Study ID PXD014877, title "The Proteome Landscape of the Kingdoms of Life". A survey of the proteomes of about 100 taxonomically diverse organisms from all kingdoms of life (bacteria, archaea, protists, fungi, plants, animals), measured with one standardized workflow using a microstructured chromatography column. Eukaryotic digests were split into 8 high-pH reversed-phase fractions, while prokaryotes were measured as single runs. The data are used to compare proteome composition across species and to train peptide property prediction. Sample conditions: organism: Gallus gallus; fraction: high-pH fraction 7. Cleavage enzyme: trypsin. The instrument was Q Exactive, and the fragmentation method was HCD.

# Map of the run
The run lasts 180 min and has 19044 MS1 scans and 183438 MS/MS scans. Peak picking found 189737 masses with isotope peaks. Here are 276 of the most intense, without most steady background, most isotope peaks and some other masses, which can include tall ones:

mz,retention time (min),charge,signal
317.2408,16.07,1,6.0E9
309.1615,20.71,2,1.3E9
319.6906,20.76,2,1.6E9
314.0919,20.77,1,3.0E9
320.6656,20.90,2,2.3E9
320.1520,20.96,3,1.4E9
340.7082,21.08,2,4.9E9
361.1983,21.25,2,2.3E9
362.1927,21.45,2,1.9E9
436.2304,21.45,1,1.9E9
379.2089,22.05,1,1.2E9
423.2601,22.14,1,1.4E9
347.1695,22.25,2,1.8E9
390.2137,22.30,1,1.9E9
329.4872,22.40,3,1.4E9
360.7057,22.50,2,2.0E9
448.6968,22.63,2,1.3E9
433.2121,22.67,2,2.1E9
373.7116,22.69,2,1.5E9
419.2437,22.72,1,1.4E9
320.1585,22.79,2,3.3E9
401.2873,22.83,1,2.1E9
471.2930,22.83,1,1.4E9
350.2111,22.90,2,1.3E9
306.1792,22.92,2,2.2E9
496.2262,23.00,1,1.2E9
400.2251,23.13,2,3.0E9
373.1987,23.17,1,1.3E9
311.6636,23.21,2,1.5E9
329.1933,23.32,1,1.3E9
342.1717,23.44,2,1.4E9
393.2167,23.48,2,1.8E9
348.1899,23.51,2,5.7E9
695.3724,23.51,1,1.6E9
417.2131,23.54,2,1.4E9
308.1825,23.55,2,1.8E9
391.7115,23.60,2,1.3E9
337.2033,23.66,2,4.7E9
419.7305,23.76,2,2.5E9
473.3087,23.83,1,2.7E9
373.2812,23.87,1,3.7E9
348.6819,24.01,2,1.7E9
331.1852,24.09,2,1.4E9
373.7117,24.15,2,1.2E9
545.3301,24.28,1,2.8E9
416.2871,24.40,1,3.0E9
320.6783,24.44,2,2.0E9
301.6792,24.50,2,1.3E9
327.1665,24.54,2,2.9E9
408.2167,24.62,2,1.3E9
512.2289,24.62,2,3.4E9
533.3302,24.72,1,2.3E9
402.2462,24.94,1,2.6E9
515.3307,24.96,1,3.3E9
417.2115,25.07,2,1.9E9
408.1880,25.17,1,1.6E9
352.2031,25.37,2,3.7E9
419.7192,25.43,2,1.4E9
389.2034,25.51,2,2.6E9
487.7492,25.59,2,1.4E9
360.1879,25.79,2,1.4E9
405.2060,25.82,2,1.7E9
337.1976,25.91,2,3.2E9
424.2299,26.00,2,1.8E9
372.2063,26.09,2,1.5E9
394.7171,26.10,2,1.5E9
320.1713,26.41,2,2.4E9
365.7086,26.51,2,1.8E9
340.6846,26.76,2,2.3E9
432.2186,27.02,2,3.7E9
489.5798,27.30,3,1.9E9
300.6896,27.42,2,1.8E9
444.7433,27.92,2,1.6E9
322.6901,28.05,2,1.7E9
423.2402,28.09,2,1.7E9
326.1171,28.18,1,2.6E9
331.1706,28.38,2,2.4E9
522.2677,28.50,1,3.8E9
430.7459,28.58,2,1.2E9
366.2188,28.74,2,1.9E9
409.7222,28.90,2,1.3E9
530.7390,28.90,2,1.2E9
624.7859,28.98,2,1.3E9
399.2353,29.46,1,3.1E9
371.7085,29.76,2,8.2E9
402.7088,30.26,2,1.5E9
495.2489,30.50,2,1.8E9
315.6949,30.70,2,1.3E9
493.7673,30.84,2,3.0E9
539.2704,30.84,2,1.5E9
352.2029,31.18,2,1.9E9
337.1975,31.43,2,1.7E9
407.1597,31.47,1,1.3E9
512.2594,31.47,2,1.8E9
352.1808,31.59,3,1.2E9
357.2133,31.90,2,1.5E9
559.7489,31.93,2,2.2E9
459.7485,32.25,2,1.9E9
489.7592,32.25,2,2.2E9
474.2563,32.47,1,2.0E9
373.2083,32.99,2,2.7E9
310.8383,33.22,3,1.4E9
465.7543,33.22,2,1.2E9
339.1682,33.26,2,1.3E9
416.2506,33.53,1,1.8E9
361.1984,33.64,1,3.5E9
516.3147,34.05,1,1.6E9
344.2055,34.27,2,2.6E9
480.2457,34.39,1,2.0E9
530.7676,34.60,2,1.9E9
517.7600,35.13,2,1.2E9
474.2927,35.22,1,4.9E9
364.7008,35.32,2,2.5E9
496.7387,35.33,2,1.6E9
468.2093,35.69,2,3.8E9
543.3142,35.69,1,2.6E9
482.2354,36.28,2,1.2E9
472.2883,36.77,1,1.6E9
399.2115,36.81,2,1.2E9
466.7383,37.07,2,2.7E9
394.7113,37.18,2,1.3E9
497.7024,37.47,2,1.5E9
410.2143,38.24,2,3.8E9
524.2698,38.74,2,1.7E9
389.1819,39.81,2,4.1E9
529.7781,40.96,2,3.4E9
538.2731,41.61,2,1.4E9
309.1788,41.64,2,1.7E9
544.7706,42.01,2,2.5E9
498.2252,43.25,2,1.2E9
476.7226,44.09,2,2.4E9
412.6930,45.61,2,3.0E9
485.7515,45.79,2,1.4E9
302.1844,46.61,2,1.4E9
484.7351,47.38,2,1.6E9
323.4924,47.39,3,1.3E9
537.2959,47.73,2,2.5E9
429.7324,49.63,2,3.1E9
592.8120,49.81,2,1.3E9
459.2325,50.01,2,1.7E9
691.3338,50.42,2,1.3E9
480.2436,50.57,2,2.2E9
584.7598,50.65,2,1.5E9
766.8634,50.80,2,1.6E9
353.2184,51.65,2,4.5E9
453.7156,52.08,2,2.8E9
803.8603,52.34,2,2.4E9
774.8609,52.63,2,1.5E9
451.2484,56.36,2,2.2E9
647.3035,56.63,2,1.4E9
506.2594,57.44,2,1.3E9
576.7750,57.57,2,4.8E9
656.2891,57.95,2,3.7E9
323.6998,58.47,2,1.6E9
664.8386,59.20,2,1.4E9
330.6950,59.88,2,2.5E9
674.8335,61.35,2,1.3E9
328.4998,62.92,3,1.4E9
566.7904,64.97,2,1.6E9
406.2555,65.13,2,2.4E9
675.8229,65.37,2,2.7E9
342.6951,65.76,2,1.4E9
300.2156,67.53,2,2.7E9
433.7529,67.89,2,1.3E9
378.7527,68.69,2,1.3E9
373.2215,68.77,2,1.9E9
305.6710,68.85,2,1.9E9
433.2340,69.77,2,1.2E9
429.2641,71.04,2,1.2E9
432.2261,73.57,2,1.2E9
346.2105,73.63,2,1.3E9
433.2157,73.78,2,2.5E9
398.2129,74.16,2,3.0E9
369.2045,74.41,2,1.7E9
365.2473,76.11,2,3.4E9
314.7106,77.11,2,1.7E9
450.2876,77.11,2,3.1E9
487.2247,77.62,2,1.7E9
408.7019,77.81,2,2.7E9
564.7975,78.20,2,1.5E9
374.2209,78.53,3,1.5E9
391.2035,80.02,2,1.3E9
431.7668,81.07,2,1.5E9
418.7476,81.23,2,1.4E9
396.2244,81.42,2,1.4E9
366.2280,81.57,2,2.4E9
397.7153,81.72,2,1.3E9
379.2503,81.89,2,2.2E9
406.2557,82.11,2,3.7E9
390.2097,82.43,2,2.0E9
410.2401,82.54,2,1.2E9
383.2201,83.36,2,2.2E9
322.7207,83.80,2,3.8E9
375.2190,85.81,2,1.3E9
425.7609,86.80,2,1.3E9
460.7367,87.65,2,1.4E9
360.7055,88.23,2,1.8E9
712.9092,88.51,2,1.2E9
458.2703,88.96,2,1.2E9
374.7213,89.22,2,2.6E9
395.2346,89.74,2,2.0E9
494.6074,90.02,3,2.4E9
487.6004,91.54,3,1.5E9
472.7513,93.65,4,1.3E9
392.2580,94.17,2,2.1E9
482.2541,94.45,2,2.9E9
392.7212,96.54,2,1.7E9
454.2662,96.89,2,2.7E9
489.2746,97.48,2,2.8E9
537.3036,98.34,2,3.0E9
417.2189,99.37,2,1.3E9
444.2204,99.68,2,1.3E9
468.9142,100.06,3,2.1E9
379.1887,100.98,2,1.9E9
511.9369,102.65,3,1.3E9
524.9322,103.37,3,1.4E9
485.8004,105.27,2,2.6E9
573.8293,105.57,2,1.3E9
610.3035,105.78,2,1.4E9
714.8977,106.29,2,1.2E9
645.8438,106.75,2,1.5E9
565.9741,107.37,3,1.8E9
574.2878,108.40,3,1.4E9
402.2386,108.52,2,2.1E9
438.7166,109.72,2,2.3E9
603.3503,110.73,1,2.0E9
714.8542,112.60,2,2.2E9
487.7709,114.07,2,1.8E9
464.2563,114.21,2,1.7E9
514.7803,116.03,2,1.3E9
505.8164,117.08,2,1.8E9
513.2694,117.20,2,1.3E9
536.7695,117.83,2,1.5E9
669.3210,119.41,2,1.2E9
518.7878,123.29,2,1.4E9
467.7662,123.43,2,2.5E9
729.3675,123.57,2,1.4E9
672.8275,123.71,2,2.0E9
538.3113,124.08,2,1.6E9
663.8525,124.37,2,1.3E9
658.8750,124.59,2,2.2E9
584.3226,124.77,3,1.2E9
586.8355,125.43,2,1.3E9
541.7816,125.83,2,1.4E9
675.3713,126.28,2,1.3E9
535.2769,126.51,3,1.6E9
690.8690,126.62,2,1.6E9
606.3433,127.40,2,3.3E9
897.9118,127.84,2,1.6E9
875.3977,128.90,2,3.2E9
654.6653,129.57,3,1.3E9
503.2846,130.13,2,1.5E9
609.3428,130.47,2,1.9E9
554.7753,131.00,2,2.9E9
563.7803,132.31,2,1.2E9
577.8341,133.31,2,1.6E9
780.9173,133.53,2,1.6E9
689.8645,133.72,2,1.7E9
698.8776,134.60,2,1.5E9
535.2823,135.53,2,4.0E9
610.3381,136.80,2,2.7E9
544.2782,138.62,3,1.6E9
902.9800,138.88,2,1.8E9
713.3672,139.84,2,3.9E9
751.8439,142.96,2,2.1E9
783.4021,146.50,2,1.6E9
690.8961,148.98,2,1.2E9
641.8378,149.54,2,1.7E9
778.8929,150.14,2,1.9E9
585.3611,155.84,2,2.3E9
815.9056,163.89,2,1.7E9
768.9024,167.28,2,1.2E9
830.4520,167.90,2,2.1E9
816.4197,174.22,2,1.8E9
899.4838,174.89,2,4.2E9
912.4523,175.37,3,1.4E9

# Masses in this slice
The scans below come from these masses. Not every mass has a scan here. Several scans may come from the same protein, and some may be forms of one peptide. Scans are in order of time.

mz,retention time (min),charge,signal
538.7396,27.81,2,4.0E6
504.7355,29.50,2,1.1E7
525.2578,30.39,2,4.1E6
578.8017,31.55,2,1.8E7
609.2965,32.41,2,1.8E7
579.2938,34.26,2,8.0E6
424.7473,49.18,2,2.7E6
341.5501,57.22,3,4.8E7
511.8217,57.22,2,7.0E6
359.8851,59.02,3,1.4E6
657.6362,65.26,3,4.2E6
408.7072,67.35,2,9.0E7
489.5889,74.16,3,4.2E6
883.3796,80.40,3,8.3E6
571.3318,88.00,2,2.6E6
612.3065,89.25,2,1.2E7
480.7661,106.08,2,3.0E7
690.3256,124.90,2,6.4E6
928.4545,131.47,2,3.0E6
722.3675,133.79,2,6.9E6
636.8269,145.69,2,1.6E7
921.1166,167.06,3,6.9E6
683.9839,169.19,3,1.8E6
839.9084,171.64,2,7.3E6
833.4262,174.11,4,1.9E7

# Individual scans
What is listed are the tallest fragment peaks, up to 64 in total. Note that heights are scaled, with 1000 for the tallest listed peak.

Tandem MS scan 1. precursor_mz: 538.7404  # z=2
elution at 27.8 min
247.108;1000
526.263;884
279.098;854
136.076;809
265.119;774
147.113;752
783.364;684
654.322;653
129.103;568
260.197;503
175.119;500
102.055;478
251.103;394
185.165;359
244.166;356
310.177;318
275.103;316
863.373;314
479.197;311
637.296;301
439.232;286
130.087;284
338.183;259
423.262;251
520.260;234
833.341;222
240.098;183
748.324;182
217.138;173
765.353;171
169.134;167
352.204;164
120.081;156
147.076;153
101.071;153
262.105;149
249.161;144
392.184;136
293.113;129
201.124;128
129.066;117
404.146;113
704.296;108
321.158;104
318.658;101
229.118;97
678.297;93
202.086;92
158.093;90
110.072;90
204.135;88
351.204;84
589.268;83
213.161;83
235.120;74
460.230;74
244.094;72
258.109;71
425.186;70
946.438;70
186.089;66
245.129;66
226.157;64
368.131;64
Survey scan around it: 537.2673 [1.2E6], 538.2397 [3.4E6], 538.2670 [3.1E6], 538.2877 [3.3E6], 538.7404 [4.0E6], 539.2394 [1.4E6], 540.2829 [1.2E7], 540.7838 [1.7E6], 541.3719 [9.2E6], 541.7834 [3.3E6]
Peptide matches:
- EYEQSTYR with an M+1 precursor	near certain, 99%
Peaks accounted for: 101.071 is Imm-Q | 102.055 is a1 | 136.076 is Imm-Y | 158.093 is y1-NH3 | 175.119 is y1 | 240.098 is internal-EQ-H2O | 258.109 is internal-EQ | 265.119 is a2 | 275.103 is b2-H2O | 293.113 is b2 | 318.658 is y5-H2O 2+ | 321.158 is y2-NH3 | 338.183 is y2 | 392.184 is y6 2+ | 404.146 is b3-H2O | 439.232 is y3 | 526.263 is y4 | 637.296 is y5-NH3 | 654.322 is y5 | 765.353 is y6-H2O | 783.364 is y6

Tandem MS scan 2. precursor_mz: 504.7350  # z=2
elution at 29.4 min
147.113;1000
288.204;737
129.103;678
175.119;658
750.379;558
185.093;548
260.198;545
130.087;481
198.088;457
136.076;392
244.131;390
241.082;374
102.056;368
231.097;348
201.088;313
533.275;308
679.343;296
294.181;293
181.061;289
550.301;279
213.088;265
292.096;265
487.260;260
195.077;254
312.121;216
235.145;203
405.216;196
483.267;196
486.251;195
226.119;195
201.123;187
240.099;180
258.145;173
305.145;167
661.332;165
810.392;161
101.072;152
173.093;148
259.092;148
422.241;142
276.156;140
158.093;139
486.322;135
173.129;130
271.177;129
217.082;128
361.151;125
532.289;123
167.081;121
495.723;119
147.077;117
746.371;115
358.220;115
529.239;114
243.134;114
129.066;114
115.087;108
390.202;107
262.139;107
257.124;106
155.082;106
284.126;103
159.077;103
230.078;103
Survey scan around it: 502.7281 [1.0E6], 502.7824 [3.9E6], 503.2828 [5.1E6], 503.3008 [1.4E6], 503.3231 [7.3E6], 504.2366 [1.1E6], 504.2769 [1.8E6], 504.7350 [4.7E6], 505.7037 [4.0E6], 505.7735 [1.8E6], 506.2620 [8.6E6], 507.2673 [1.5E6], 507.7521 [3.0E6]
Peptide matches:
- EEAEQQFK	near certain, 99%
Peaks accounted for: 101.072 is Imm-Q | 102.056 is a1 | 129.103 is y1-H2O | 130.087 is y1-NH3 | 147.113 is y1 | 231.097 is a2 | 241.082 is b2-H2O | 259.092 is b2 | 294.181 is y2 | 312.121 is b3-H2O | 405.216 is y3-NH3 | 422.241 is y3 | 532.289 is y4-H2O | 533.275 is y4-NH3 | 550.301 is y4 | 661.332 is y5-H2O | 679.343 is y5 | 750.379 is y6

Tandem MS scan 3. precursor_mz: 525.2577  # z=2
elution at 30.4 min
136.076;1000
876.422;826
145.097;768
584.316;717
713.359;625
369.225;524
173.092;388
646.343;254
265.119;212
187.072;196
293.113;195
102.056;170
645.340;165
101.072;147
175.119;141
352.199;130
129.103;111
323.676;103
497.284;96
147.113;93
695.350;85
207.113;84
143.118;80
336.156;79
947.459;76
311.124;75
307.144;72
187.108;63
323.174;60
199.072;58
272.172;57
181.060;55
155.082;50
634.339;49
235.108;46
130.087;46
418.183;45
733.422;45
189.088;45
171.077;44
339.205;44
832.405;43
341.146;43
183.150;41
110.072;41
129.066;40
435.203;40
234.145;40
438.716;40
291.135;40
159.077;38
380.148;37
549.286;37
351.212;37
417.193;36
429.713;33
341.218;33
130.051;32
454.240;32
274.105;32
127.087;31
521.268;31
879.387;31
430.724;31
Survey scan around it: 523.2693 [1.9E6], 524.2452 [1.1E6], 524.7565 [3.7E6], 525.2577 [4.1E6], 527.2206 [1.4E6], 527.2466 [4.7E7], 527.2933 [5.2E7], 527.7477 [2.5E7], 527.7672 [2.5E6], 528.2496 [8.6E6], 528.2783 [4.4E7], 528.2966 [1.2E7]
Peptide matches:
- TAYESQPPR with an M+1 precursor	near certain, 99%
Peaks accounted for: 101.072 is Imm-Q | 102.056 is Imm-E | 136.076 is Imm-Y | 145.097 is a2 | 155.082 is b2-H2O | 173.092 is b2 | 175.119 is y1 | 207.113 is internal-AY-CO | 235.108 is internal-AY | 265.119 is internal-YE-CO | 272.172 is y2 | 293.113 is internal-YE | 323.174 is internal-QPP | 336.156 is b3 | 352.199 is y3-NH3 | 369.225 is y3 | 380.148 is internal-YES | 429.713 is y7-H2O 2+ | 438.716 is y7 2+ | 497.284 is y4 | 584.316 is y5 | 695.350 is y6-H2O | 713.359 is y6 | 876.422 is y7 | 947.459 is y8

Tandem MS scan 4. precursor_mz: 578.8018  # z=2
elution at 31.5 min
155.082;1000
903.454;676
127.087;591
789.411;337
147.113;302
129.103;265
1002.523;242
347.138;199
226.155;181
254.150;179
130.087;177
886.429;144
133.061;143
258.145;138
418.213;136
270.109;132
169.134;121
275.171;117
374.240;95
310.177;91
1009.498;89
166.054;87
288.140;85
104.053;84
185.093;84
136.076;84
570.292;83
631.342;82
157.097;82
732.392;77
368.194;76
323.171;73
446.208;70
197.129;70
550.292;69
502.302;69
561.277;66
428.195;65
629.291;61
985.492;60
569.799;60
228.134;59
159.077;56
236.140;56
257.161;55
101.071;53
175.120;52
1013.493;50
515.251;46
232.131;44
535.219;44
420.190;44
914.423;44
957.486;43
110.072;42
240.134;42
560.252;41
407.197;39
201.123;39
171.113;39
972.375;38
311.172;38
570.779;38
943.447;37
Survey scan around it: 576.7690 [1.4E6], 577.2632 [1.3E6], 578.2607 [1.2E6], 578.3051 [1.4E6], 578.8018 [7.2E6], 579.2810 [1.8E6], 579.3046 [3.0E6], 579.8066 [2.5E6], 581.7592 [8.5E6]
Peptide matches:
- GPVNGTEQVQK	near certain, 99%
Peaks accounted for: 101.071 is Imm-Q | 127.087 is a2 | 129.103 is y1-H2O | 130.087 is y1-NH3 | 147.113 is y1 | 155.082 is b2 | 159.077 is internal-GT | 169.134 is internal-PV-CO | 197.129 is internal-PV | 226.155 is a3 | 228.134 is internal-QV | 236.140 is b3-H2O | 254.150 is b3 | 257.161 is y2-H2O | 258.145 is y2-NH3 | 275.171 is y2 | 311.172 is internal-PVN | 368.194 is b4 | 374.240 is y3 | 502.302 is y4 | 550.292 is y10 2+ | 569.799 is precursor-H2O 2+ | 570.292 is precursor-NH3 2+ | 631.342 is y5 | 732.392 is y6 | 789.411 is y7 | 886.429 is y8-NH3 | 903.454 is y8 | 985.492 is y9-NH3 | 1002.523 is y9

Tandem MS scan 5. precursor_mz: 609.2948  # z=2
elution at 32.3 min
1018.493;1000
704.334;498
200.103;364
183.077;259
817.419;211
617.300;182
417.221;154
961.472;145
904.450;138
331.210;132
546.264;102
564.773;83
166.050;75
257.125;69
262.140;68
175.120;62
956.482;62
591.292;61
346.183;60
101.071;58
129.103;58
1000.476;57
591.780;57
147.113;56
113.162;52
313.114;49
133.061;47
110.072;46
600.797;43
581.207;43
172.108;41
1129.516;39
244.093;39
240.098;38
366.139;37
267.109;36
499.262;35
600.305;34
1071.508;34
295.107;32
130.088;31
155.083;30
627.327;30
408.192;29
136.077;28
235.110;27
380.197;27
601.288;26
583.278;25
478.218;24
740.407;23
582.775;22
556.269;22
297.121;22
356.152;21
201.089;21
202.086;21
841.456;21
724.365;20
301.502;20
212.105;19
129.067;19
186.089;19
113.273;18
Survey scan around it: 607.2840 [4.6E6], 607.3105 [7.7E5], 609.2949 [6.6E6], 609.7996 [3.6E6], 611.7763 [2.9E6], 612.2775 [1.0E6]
Peptide matches:
- AQGGSLSAEAGNR	near certain, 99%
Peaks accounted for: 101.071 is Imm-Q | 129.067 is internal-AG | 172.108 is a2 | 175.120 is y1 | 183.077 is b2-NH3 | 186.089 is internal-QG | 200.103 is b2 | 201.089 is internal-AE | 240.098 is b3-NH3 | 257.125 is b3 | 297.121 is b4-NH3 | 346.183 is y3 | 417.221 is y4 | 546.264 is y5 | 564.773 is y12-H2O 2+ | 617.300 is y6 | 704.334 is y7 | 817.419 is y8 | 904.450 is y9 | 961.472 is y10 | 1000.476 is y11-H2O | 1018.493 is y11 | 1129.516 is y12-NH3

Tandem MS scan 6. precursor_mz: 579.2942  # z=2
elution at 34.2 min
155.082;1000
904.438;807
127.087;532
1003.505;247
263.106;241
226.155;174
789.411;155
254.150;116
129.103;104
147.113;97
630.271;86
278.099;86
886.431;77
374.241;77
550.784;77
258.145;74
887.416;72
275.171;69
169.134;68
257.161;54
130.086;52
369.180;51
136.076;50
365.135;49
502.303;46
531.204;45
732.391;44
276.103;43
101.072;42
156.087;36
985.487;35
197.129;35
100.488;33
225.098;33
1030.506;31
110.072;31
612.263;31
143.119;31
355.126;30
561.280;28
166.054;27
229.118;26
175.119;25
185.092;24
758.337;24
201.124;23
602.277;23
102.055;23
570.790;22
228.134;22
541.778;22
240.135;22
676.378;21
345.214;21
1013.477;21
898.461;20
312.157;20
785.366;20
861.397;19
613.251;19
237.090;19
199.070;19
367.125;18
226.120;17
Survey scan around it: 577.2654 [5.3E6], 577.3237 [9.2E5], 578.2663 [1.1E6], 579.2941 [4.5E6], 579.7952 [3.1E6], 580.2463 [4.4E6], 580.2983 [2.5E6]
Relative to scan 4, this peptide measures about 0.98 Da heavier. The peaks in common include scan 4's b2, b3, y1, y2, y3, y4, y6 and y7. Shifted by that mass, divided by the ion's charge: that scan's b4 to 369.180, y8 to 904.438, y9 to 1003.505, y10 2+ to 550.784.
Peptide matches:
- GPVN[+0.9840]GTEQVQK	near certain, 99%
Peaks accounted for: 101.072 is Imm-Q | 102.055 is Imm-E | 127.087 is a2 | 129.103 is y1-H2O | 130.086 is y1-NH3 | 147.113 is y1 | 155.082 is b2 | 156.087 is b2 M+1 | 169.134 is internal-PV-CO | 197.129 is internal-PV | 226.155 is a3 | 228.134 is internal-QV | 254.150 is b3 | 257.161 is y2-H2O | 258.145 is y2-NH3 | 275.171 is y2 | 312.157 is internal-PVN[+0.9840] | 369.180 is b4 | 374.241 is y3 | 502.303 is y4 | 541.778 is y10-H2O 2+ | 550.784 is y10 2+ | 732.391 is y6 | 789.411 is y7 | 886.431 is y8-H2O | 887.416 is y8-NH3 | 904.438 is y8 | 985.487 is y9-H2O | 1003.505 is y9

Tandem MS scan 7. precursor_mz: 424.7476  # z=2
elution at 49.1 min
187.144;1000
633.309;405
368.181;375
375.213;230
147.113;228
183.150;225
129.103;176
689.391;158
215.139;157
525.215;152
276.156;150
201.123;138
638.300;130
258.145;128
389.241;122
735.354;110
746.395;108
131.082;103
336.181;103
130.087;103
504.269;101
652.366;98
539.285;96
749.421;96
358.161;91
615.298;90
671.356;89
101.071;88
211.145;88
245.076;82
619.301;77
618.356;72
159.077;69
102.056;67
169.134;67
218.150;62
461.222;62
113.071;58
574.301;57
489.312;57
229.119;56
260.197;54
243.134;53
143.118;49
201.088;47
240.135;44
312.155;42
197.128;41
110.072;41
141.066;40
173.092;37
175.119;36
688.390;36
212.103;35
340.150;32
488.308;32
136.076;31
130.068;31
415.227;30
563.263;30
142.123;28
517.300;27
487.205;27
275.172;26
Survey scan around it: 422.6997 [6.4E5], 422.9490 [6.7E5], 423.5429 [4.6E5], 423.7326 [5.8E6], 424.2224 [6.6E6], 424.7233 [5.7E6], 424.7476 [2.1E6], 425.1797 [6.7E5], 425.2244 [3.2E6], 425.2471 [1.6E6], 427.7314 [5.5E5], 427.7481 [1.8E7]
Peptide matches: unidentified

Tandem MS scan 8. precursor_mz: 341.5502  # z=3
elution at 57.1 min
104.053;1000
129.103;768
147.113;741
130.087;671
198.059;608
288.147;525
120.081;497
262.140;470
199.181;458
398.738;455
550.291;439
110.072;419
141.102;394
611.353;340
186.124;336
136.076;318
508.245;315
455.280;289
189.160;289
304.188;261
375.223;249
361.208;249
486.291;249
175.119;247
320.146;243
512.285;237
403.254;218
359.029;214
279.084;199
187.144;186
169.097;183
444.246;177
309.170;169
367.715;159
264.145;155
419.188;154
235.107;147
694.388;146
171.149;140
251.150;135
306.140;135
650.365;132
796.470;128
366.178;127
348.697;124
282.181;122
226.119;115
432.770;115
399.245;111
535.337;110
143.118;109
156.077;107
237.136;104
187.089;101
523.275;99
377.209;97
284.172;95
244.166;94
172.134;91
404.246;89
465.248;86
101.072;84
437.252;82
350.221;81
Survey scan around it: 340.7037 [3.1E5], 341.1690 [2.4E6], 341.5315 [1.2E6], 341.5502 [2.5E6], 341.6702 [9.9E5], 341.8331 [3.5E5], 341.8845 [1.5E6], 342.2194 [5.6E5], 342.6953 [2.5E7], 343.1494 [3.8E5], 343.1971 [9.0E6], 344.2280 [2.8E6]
Peptide matches:
- LIK[+57.0215]VHLDK	very likely, 90%
Peaks accounted for: 110.072 is Imm-H | 129.103 is y1-H2O | 130.087 is y1-NH3 | 147.113 is y1 | 199.181 is a2 | 262.140 is y2 | 350.221 is internal-VHL | 366.178 is internal-HLD | 375.223 is y3 | 398.738 is y6 2+ | 455.280 is y7 2+ | 465.248 is internal-VHLD | 512.285 is y4 | 535.337 is internal-IK[+57.0215]VH | 611.353 is y5 | 796.470 is y6

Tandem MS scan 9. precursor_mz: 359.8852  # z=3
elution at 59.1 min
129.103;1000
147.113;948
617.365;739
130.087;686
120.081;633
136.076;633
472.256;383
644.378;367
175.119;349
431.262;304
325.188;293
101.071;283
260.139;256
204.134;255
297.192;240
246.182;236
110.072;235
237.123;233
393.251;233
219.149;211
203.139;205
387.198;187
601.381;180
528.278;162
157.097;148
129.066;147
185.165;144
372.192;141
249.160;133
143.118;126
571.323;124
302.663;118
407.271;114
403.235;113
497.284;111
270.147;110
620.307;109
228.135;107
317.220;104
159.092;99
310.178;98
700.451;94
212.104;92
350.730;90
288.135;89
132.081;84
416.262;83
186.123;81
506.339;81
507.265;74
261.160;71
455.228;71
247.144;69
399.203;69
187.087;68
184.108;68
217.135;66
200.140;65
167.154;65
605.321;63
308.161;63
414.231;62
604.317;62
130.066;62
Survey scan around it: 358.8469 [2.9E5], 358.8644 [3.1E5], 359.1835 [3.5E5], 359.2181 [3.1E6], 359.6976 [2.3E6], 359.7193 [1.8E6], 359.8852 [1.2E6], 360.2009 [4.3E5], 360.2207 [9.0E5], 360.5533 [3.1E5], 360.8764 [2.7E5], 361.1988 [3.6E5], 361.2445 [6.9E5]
Peptide matches:
- KASRELFVK	likely, 75%
- something else	long shot, 25%
Peaks accounted for: 120.081 is Imm-F | 129.103 is y1-H2O | 130.087 is y1-NH3 | 147.113 is y1 | 200.140 is b2 | 246.182 is y2 | 270.147 is b3-NH3 | 393.251 is y3 | 506.339 is y4 | 617.365 is y5-H2O

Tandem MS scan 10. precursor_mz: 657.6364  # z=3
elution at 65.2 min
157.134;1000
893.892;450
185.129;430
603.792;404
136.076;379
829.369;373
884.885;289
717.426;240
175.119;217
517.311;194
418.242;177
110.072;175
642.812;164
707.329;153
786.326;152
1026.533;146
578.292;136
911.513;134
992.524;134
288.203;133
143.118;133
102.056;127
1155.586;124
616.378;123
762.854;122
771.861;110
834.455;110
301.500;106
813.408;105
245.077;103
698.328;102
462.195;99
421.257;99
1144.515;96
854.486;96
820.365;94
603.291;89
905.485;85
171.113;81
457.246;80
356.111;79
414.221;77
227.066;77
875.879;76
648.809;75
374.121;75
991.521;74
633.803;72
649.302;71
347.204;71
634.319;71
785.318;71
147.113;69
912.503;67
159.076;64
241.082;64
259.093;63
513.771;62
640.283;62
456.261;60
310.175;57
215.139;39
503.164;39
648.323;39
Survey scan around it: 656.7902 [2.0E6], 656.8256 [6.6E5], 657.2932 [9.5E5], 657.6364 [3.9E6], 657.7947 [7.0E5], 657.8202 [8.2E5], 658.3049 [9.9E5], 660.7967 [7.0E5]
Peptide matches:
- ALEDEEEEDGHTVVATAR	near certain, 99%
Peaks accounted for: 102.056 is Imm-E | 110.072 is Imm-H | 143.118 is internal-VA-CO | 157.134 is a2 | 171.113 is internal-VA | 175.119 is y1 | 185.129 is b2 | 227.066 is internal-ED-H2O | 241.082 is internal-EE-H2O | 245.077 is internal-ED | 259.093 is internal-EE | 347.204 is y3 | 356.111 is internal-EDE-H2O | 374.121 is internal-EDE | 418.242 is y4 | 456.261 is y9 2+ | 503.164 is internal-EDEE | 513.771 is y10 2+ | 517.311 is y5 | 578.292 is y11 2+ | 616.378 is y6 | 633.803 is y12-H2O 2+ | 642.812 is y12 2+ | 698.328 is y13-H2O 2+ | 707.329 is y13 2+ | 717.426 is y7 | 762.854 is y14-H2O 2+ | 771.861 is y14 2+ | 820.365 is y15-H2O 2+ | 829.369 is y15 2+ | 854.486 is y8 | 884.885 is y16-H2O 2+ | 893.892 is y16 2+ | 911.513 is y9 | 1026.533 is y10 | 1155.586 is y11

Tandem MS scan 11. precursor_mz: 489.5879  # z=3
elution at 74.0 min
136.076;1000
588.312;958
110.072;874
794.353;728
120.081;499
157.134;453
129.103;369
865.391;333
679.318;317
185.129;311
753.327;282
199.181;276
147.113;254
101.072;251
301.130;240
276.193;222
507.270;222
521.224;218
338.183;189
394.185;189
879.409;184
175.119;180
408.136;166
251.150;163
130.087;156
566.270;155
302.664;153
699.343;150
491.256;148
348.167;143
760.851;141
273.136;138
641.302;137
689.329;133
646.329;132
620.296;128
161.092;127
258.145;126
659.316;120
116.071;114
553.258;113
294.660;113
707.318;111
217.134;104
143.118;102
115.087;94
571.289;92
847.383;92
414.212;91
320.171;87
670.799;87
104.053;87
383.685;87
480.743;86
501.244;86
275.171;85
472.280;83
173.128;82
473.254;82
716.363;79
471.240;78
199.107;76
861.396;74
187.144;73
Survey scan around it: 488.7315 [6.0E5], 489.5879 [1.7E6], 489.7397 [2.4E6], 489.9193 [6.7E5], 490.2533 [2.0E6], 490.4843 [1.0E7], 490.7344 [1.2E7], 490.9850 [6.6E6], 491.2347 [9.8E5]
Peptide matches:
- GQHALPFQPTNTR	very likely, 95%
Peaks accounted for: 101.072 is Imm-Q | 110.072 is Imm-H | 120.081 is Imm-F | 175.119 is y1 | 294.660 is y5 2+ | 302.664 is b6 2+ | 394.185 is b4 | 473.254 is y4-H2O | 480.743 is y8 2+ | 491.256 is y4 | 507.270 is b5 | 571.289 is y5-NH3 | 588.312 is y5 | 699.343 is y6-NH3 | 716.363 is y6

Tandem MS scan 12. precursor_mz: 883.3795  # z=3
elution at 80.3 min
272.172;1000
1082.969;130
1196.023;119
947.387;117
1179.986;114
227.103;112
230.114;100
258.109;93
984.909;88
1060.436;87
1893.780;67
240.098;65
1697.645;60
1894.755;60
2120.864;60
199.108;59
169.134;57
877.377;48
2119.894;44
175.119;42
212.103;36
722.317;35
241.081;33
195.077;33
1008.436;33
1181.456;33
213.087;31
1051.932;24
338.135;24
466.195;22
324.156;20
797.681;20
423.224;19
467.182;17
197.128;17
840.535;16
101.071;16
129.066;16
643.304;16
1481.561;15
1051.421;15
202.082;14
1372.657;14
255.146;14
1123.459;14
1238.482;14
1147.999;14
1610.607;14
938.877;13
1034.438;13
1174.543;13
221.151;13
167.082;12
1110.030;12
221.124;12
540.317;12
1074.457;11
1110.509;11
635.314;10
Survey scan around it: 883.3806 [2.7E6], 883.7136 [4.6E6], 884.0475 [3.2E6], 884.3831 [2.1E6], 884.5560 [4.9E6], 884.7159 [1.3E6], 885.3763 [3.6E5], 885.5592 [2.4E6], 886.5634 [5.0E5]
Peptide matches:
- QEPEPVSENEDDSYDEEIRDPR	very likely, 90%
Peaks accounted for: 101.071 is a1 | 169.134 is internal-PV-CO | 175.119 is y1 | 197.128 is internal-PV | 199.108 is internal-EP-CO | 213.087 is internal-DP | 227.103 is internal-EP | 230.114 is a2 | 240.098 is b2-H2O | 241.081 is b2-NH3 | 255.146 is y2-NH3 | 258.109 is b2 | 272.172 is y2 | 324.156 is internal-PEP | 338.135 is b3-NH3 | 423.224 is internal-PEPV | 466.195 is b4-H2O | 467.182 is b4-NH3 | 797.681 is y20 3+ | 877.377 is precursor-H2O 3+ | 984.909 is y16 2+ | 1034.438 is y17 2+ | 1074.457 is y18-NH3 2+ | 1082.969 is y18 2+ | 1174.543 is y9-H2O | 1179.986 is b20-H2O 2+ | 1196.023 is y20 2+

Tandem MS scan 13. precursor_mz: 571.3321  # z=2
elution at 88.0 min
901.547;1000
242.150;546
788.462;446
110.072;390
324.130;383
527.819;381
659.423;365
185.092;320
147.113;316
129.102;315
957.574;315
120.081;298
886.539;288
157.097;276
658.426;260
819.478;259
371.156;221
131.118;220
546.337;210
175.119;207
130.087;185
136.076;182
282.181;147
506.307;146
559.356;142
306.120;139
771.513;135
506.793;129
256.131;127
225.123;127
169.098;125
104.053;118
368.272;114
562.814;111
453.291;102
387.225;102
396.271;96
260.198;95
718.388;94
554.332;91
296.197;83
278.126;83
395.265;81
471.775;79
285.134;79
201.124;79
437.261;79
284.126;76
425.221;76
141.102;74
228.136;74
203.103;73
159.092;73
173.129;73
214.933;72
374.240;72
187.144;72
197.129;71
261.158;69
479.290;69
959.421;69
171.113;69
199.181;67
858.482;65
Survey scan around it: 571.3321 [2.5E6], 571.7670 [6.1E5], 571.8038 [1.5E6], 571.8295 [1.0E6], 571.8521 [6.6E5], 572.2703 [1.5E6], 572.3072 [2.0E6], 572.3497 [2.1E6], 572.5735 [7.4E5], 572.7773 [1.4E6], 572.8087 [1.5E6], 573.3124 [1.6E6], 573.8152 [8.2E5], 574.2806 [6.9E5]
Peptide matches:
- SPADIVK[+57.0215]NLK	very likely, 90%
Peaks accounted for: 129.102 is y1-H2O | 130.087 is y1-NH3 | 147.113 is y1 | 157.097 is a2 | 185.092 is b2 | 228.136 is a3 | 256.131 is b3 | 260.198 is y2 | 284.126 is internal-PAD | 371.156 is b4 | 374.240 is y3 | 479.290 is y8 2+ | 527.819 is y9 2+ | 559.356 is y4 | 562.814 is precursor-NH3 2+ | 658.426 is y5 | 771.513 is y6 | 886.539 is y7 | 957.574 is y8

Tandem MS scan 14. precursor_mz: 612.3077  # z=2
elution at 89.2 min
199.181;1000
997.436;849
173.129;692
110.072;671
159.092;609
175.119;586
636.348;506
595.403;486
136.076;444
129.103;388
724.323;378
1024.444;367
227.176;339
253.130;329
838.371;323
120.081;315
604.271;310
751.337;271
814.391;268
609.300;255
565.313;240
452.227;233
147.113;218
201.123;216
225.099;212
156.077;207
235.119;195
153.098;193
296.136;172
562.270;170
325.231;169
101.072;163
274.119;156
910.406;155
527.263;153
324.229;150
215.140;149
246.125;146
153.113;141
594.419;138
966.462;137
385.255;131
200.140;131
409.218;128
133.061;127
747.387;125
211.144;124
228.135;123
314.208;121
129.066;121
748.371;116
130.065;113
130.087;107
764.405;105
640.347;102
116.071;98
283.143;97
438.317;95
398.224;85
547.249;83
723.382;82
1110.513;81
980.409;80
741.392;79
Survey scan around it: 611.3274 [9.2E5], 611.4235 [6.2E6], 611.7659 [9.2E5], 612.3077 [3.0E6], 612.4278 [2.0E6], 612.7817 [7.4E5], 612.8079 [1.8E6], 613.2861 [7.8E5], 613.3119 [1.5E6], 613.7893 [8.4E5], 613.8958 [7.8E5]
Peptide matches:
- LISWDGNYQK	near certain, 99%
Peaks accounted for: 101.072 is Imm-Q | 129.103 is y1-H2O | 130.087 is y1-NH3 | 136.076 is Imm-Y | 147.113 is y1 | 159.092 is Imm-W | 199.181 is a2 | 227.176 is b2 | 314.208 is b3 | 547.249 is y9-NH3 2+ | 609.300 is y5 | 724.323 is y6 | 910.406 is y7 | 980.409 is y8-NH3 | 997.436 is y8 | 1110.513 is y9
Apparently also in the isolation window: TVWSFGGGDNGK, charge 2, m/z 612.79; its peaks: 201.123 is b2 | 604.271 is y7 | 751.337 is y8 | 838.371 is y9 | 1024.444 is y10

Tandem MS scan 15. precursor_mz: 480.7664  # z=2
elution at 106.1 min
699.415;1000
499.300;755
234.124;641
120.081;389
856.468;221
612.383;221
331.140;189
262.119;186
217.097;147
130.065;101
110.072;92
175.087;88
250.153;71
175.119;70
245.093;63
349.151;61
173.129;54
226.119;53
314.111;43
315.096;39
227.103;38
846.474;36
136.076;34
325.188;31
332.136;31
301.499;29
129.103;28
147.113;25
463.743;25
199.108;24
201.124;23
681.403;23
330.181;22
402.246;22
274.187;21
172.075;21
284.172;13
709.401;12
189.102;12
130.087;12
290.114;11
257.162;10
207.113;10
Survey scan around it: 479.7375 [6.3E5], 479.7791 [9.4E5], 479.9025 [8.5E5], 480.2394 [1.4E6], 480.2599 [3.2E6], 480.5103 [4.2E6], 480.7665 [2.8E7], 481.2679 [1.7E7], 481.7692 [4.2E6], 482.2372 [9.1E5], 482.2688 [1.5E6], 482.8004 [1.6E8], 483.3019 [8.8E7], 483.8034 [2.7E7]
Peptide matches:
- NFSLPQVR	near certain, 99%
Peaks accounted for: 120.081 is Imm-F | 173.129 is internal-SL-CO | 175.119 is y1 | 201.124 is internal-SL | 226.119 is internal-PQ | 234.124 is a2 | 245.093 is b2-NH3 | 250.153 is y4 2+ | 257.162 is y2-NH3 | 262.119 is b2 | 274.187 is y2 | 325.188 is internal-PQV | 331.140 is b3-H2O | 349.151 is b3 | 402.246 is y3 | 499.300 is y4 | 612.383 is y5 | 681.403 is y6-H2O | 699.415 is y6

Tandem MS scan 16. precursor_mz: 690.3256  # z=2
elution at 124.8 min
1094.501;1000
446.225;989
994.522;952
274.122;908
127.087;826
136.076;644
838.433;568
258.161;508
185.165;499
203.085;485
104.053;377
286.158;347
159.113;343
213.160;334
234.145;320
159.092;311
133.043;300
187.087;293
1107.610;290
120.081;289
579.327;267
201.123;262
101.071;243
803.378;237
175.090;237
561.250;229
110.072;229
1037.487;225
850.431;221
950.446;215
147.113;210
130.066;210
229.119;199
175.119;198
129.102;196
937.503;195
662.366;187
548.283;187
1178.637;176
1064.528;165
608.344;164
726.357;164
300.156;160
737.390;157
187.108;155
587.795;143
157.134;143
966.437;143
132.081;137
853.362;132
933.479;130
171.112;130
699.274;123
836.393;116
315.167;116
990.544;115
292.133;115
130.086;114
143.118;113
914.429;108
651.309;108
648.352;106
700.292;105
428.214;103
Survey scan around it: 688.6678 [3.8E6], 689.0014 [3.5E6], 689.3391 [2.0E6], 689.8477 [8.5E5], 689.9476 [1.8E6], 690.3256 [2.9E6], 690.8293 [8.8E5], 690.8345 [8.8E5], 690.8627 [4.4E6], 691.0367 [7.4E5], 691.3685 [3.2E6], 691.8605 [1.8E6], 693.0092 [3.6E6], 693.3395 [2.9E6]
Peptide matches:
- VWGSFLEDPDSK	near certain, 99%
Peaks accounted for: 120.081 is Imm-F | 129.102 is y1-H2O | 130.086 is y1-NH3 | 147.113 is y1 | 159.092 is Imm-W | 234.145 is y2 | 258.161 is a2 | 286.158 is b2 | 428.214 is y4-H2O | 446.225 is y4 | 561.250 is y5 | 803.378 is y7 | 950.446 is y8 | 1037.487 is y9 | 1094.501 is y10
Apparently also in the isolation window: VTHDMDMC[+57.0215]YGMM[+15.9949]GSLFR, charge 3, m/z 689.61; its peaks: 175.119 is y1 | 201.123 is b2 | 579.327 is y5 | 699.274 is b6 | 726.357 is y6 | 914.429 is y8

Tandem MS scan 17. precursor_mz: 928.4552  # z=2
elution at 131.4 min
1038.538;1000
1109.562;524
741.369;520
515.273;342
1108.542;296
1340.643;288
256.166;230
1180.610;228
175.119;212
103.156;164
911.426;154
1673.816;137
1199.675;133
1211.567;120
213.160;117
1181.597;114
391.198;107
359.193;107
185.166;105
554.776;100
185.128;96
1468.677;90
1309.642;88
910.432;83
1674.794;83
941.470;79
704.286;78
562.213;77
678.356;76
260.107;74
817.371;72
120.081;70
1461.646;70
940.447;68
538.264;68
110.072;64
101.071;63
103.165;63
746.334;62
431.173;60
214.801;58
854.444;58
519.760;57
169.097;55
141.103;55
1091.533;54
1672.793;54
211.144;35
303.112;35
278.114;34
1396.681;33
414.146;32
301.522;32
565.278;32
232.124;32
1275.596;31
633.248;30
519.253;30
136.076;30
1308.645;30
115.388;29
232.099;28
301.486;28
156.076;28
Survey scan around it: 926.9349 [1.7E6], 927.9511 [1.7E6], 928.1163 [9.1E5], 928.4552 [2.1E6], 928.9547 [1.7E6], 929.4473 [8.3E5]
Peptide matches:
- IAAMQC[+57.0215]AAPSIPEPGWR with an M+1 precursor	near certain, 99%
Peaks accounted for: 101.071 is Imm-Q | 141.103 is internal-AP-CO | 169.097 is internal-AP | 175.119 is y1 | 185.128 is b2 | 211.144 is internal-IP | 256.166 is b3 | 260.107 is internal-MQ | 303.112 is internal-C[+57.0215]AA | 431.173 is internal-QC[+57.0215]AA | 741.369 is y6 | 746.334 is b7 | 817.371 is b8 | 854.444 is y7 | 1038.538 is y9 | 1109.562 is y10 | 1180.610 is y11 | 1340.643 is b13

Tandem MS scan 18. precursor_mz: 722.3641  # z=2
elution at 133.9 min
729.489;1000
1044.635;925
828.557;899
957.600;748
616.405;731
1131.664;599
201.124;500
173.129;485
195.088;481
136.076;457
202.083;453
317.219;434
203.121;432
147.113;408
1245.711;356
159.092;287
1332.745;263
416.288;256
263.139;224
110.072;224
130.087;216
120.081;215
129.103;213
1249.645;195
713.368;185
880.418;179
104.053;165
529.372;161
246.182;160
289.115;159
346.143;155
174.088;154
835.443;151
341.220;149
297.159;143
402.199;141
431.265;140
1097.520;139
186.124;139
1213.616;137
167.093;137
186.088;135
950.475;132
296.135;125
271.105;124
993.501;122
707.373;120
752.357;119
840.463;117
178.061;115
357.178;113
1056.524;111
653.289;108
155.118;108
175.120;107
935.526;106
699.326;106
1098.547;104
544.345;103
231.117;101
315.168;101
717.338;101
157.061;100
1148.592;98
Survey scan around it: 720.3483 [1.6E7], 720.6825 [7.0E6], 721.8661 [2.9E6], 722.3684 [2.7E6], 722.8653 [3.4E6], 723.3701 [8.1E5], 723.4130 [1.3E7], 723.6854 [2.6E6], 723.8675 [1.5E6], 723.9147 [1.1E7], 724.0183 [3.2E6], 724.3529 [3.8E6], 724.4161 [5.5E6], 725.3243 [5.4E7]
Peptide matches:
- MVDYYEVLGVQK	likely, 80%
- something else	long shot, 20%
Peaks accounted for: 104.053 is Imm-M | 129.103 is y1-H2O | 130.087 is y1-NH3 | 136.076 is Imm-Y | 147.113 is y1 | 203.121 is a2 | 231.117 is b2 | 346.143 is b3 | 431.265 is y4 | 544.345 is y5 | 713.368 is precursor-H2O 2+ | 935.526 is y8 | 1213.616 is y10

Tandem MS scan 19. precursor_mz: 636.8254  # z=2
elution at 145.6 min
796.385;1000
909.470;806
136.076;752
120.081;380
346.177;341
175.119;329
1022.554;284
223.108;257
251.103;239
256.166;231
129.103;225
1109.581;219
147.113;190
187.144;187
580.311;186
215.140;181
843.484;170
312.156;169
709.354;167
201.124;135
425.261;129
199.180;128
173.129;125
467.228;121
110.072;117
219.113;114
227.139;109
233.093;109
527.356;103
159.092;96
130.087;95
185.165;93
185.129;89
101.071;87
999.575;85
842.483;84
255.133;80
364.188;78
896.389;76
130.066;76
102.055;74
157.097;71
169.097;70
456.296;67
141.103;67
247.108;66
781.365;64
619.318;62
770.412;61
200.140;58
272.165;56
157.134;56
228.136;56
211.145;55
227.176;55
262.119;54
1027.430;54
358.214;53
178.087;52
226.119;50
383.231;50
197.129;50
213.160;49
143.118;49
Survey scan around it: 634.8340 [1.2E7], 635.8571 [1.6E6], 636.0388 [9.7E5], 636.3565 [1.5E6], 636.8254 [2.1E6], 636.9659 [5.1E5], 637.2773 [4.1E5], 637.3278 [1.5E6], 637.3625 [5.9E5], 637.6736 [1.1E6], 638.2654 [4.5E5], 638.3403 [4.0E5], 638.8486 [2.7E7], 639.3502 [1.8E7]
Peptide matches:
- YSILSELYER	near certain, 99%
Peaks accounted for: 102.055 is Imm-E | 136.076 is Imm-Y | 173.129 is internal-SI-CO | 175.119 is y1 | 199.180 is internal-IL-CO | 201.124 is internal-SI | 223.108 is a2 | 227.176 is internal-IL | 233.093 is b2-H2O | 251.103 is b2 | 346.177 is b3-H2O | 364.188 is b3 | 467.228 is y3 | 580.311 is y4 | 709.354 is y5 | 796.385 is y6 | 909.470 is y7 | 1022.554 is y8 | 1109.581 is y9

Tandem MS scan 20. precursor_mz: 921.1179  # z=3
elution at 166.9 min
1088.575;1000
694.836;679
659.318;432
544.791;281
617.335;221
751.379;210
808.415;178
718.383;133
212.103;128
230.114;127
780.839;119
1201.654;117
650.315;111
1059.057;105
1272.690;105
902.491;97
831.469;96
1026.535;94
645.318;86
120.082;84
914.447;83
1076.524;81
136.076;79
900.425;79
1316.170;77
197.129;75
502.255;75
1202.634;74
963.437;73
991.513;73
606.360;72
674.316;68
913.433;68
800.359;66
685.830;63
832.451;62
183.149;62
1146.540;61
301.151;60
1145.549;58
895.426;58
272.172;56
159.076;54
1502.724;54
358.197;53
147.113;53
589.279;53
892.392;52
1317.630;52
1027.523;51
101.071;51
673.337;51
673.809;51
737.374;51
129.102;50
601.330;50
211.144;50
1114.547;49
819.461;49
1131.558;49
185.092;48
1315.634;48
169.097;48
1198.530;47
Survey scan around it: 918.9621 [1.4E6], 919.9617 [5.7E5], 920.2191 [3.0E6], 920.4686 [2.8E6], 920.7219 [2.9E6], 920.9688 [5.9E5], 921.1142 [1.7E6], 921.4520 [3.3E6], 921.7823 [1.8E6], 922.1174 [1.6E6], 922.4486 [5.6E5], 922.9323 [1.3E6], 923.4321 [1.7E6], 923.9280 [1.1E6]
Peptide matches:
- EDGFTHILLSSQTSDNNALTPEIMK	very likely, 90%
Peaks accounted for: 101.071 is Imm-Q | 120.082 is Imm-F | 129.102 is y1-H2O | 147.113 is y1 | 617.335 is y5 | 718.383 is y6 | 800.359 is b7 | 831.469 is y7 | 895.426 is b8-H2O | 902.491 is y8 | 913.433 is b8 | 1026.535 is b9 | 1315.634 is y12-NH3

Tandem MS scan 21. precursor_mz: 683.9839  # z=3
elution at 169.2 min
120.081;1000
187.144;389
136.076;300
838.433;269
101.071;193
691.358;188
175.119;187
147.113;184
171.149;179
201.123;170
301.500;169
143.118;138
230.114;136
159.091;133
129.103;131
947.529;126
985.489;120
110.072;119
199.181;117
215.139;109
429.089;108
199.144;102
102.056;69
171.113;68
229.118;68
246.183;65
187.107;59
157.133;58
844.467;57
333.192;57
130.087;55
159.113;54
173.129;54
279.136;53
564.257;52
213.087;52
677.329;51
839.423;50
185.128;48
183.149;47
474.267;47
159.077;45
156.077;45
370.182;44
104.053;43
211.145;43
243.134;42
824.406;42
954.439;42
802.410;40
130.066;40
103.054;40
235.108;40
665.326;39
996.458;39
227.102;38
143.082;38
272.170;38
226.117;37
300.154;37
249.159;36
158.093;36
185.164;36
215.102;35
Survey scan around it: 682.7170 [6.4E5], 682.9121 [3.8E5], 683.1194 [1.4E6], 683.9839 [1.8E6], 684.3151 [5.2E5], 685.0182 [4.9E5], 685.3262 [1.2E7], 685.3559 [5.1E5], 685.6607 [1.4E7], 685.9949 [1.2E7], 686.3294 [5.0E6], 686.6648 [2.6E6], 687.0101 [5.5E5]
Peptide matches: no confident match

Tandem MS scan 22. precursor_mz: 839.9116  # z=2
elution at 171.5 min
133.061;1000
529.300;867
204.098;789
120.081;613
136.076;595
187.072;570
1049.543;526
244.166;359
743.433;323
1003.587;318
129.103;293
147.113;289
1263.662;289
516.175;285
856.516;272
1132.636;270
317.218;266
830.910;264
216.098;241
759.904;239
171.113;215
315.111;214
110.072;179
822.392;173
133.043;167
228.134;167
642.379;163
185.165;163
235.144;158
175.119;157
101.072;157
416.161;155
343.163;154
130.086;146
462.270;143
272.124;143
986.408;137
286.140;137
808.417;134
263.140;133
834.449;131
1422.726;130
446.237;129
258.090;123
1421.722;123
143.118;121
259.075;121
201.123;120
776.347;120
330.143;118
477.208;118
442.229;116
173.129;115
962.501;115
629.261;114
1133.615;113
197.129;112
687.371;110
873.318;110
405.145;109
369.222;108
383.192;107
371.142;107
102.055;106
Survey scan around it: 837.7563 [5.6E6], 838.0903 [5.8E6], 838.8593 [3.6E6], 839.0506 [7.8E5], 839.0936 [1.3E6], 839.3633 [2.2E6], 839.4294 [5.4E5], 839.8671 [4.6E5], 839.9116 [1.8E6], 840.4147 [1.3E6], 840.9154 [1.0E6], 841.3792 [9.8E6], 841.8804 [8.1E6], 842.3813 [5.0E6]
Peptide matches:
- C[+57.0215]PGTMEFITLPDGLK	near certain, 99%
Peaks accounted for: 102.055 is Imm-E | 120.081 is Imm-F | 129.103 is y1-H2O | 130.086 is y1-NH3 | 133.043 is a1 | 147.113 is y1 | 258.090 is b2 | 286.140 is internal-DGL | 315.111 is b3 | 317.218 is y3 | 383.192 is internal-LPDG | 416.161 is b4 | 529.300 is y5 | 642.379 is y6 | 743.433 is y7 | 759.904 is y14 2+ | 830.910 is precursor-H2O 2+ | 856.516 is y8 | 1003.587 is y9 | 1132.636 is y10 | 1263.662 is y11 | 1421.722 is y13 | 1422.726 is y13 M+1

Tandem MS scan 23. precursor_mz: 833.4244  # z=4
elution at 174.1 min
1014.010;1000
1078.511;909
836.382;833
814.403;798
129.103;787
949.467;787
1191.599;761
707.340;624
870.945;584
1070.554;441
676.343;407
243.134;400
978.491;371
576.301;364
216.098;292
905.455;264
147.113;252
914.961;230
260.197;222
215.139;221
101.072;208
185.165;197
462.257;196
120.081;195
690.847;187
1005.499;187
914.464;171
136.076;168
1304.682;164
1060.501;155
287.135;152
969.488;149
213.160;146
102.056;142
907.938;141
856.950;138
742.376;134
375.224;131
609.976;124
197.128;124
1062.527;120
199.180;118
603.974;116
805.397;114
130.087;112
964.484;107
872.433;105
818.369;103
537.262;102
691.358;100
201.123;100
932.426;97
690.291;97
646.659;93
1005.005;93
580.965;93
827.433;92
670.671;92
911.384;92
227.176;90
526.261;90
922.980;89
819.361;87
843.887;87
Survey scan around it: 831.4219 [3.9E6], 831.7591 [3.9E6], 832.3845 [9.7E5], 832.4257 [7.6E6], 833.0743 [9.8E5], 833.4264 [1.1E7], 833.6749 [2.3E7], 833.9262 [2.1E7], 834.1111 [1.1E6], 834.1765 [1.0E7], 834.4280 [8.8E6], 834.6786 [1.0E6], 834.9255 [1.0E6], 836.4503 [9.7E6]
Peptide matches:
- IVKPNGEKPDEFESGISQALLELEMNSDLK	near certain, 99%
Peaks accounted for: 101.072 is Imm-Q | 102.056 is Imm-E | 120.081 is Imm-F | 129.103 is y1-H2O | 130.087 is y1-NH3 | 147.113 is y1 | 185.165 is a2 | 199.180 is internal-LL-CO | 201.123 is internal-IS | 213.160 is b2 | 215.139 is internal-LE-CO | 216.098 is internal-SQ | 227.176 is internal-LL | 243.134 is internal-LE | 260.197 is y2 | 287.135 is internal-SQA | 375.224 is y3 | 462.257 is y4 | 526.261 is internal-PNGEK | 576.301 is y5 | 580.965 is b16 3+ | 609.976 is b17 3+ | 676.343 is b19 3+ | 707.340 is y6 | 742.376 is b13 2+ | 805.397 is b15-H2O 2+ | 814.403 is b15 2+ | 818.369 is y7-H2O | 819.361 is y7-NH3 | 836.382 is y7 | 870.945 is b16 2+ | 905.455 is b17-H2O 2+ | 914.464 is b17 2+ | 914.961 is b17 2+ M+1 | 949.467 is y8 | 969.488 is b18-H2O 2+ | 978.491 is b18 2+ | 1005.005 is b19-H2O 2+ | 1005.499 is b19-NH3 2+ | 1014.010 is b19 2+ | 1060.501 is y9-H2O | 1062.527 is y19 2+ | 1070.554 is b20 2+ | 1078.511 is y9 | 1191.599 is y10 | 1304.682 is y11

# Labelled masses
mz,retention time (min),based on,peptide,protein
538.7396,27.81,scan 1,EYEQSTYR with an M+1 precursor,TJP1
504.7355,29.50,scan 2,EEAEQQFK,DNAJB6
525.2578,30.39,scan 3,TAYESQPPR with an M+1 precursor,TJP1
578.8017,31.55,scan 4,GPVNGTEQVQK,TJP1
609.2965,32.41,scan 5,AQGGSLSAEAGNR,TRAPPC9
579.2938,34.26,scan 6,GPVN[+0.9840]GTEQVQK,TJP1
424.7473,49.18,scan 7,not assigned,-
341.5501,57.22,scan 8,LIK[+57.0215]VHLDK,RPS7
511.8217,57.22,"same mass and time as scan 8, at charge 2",LIK[+57.0215]VHLDK,RPS7
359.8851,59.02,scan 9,KASRELFVK (uncertain),-
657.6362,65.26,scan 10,ALEDEEEEDGHTVVATAR,TJP1
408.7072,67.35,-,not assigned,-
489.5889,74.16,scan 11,GQHALPFQPTNTR,DNAJB6
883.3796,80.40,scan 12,QEPEPVSENEDDSYDEEIRDPR,TJP1
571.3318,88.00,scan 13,SPADIVK[+57.0215]NLK,CAB39
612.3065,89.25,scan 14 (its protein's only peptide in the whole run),LISWDGNYQK,EML1 (rests on one peptide)
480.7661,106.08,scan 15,NFSLPQVR,TJP1
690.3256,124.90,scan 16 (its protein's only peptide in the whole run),VWGSFLEDPDSK,HTATSF1 (rests on one peptide)
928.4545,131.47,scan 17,IAAMQC[+57.0215]AAPSIPEPGWR with an M+1 precursor,TRAPPC9
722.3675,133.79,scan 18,MVDYYEVLGVQK (uncertain),"DNAJB6, if the peptide is right"
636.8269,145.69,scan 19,YSILSELYER,TRAPPC9
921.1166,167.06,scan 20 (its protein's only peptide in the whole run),EDGFTHILLSSQTSDNNALTPEIMK,CDYL2 (rests on one peptide)
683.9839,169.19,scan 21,not assigned,-
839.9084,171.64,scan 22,C[+57.0215]PGTMEFITLPDGLK,TRAPPC9
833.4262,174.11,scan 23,IVKPNGEKPDEFESGISQALLELEMNSDLK,RPS7

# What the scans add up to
- Scans 1, 3, 4, 6, 10, 12 and 15: 6 peptides of Zona occludens protein 1 (TJP1, A0A8V1A0B4). These scans cover residues 319-340, 1174-1181, 1226-1234, 1277-1284, 1627-1637 and 1739-1756 of its 1887 residues.
- Scans 2 and 11: 2 peptides of DnaJ homolog subfamily B member 6 (DNAJB6, Q5F3Z5). These scans cover residues 40-47 and 246-258 of its 326 residues. Scan 18 may belong here too.
- Scans 5, 17, 19 and 22: 4 peptides of Trafficking protein particle complex subunit 9 (TRAPPC9, A0A8V0XVF4). These scans cover residues 278-290, 395-404, 417-433 and 521-535 of its 1159 residues.
- Scans 8 and 23: 2 peptides of 40S ribosomal protein S7 (RPS7, F1NN16). These scans cover residues 8-37 and 153-160 of its 194 residues.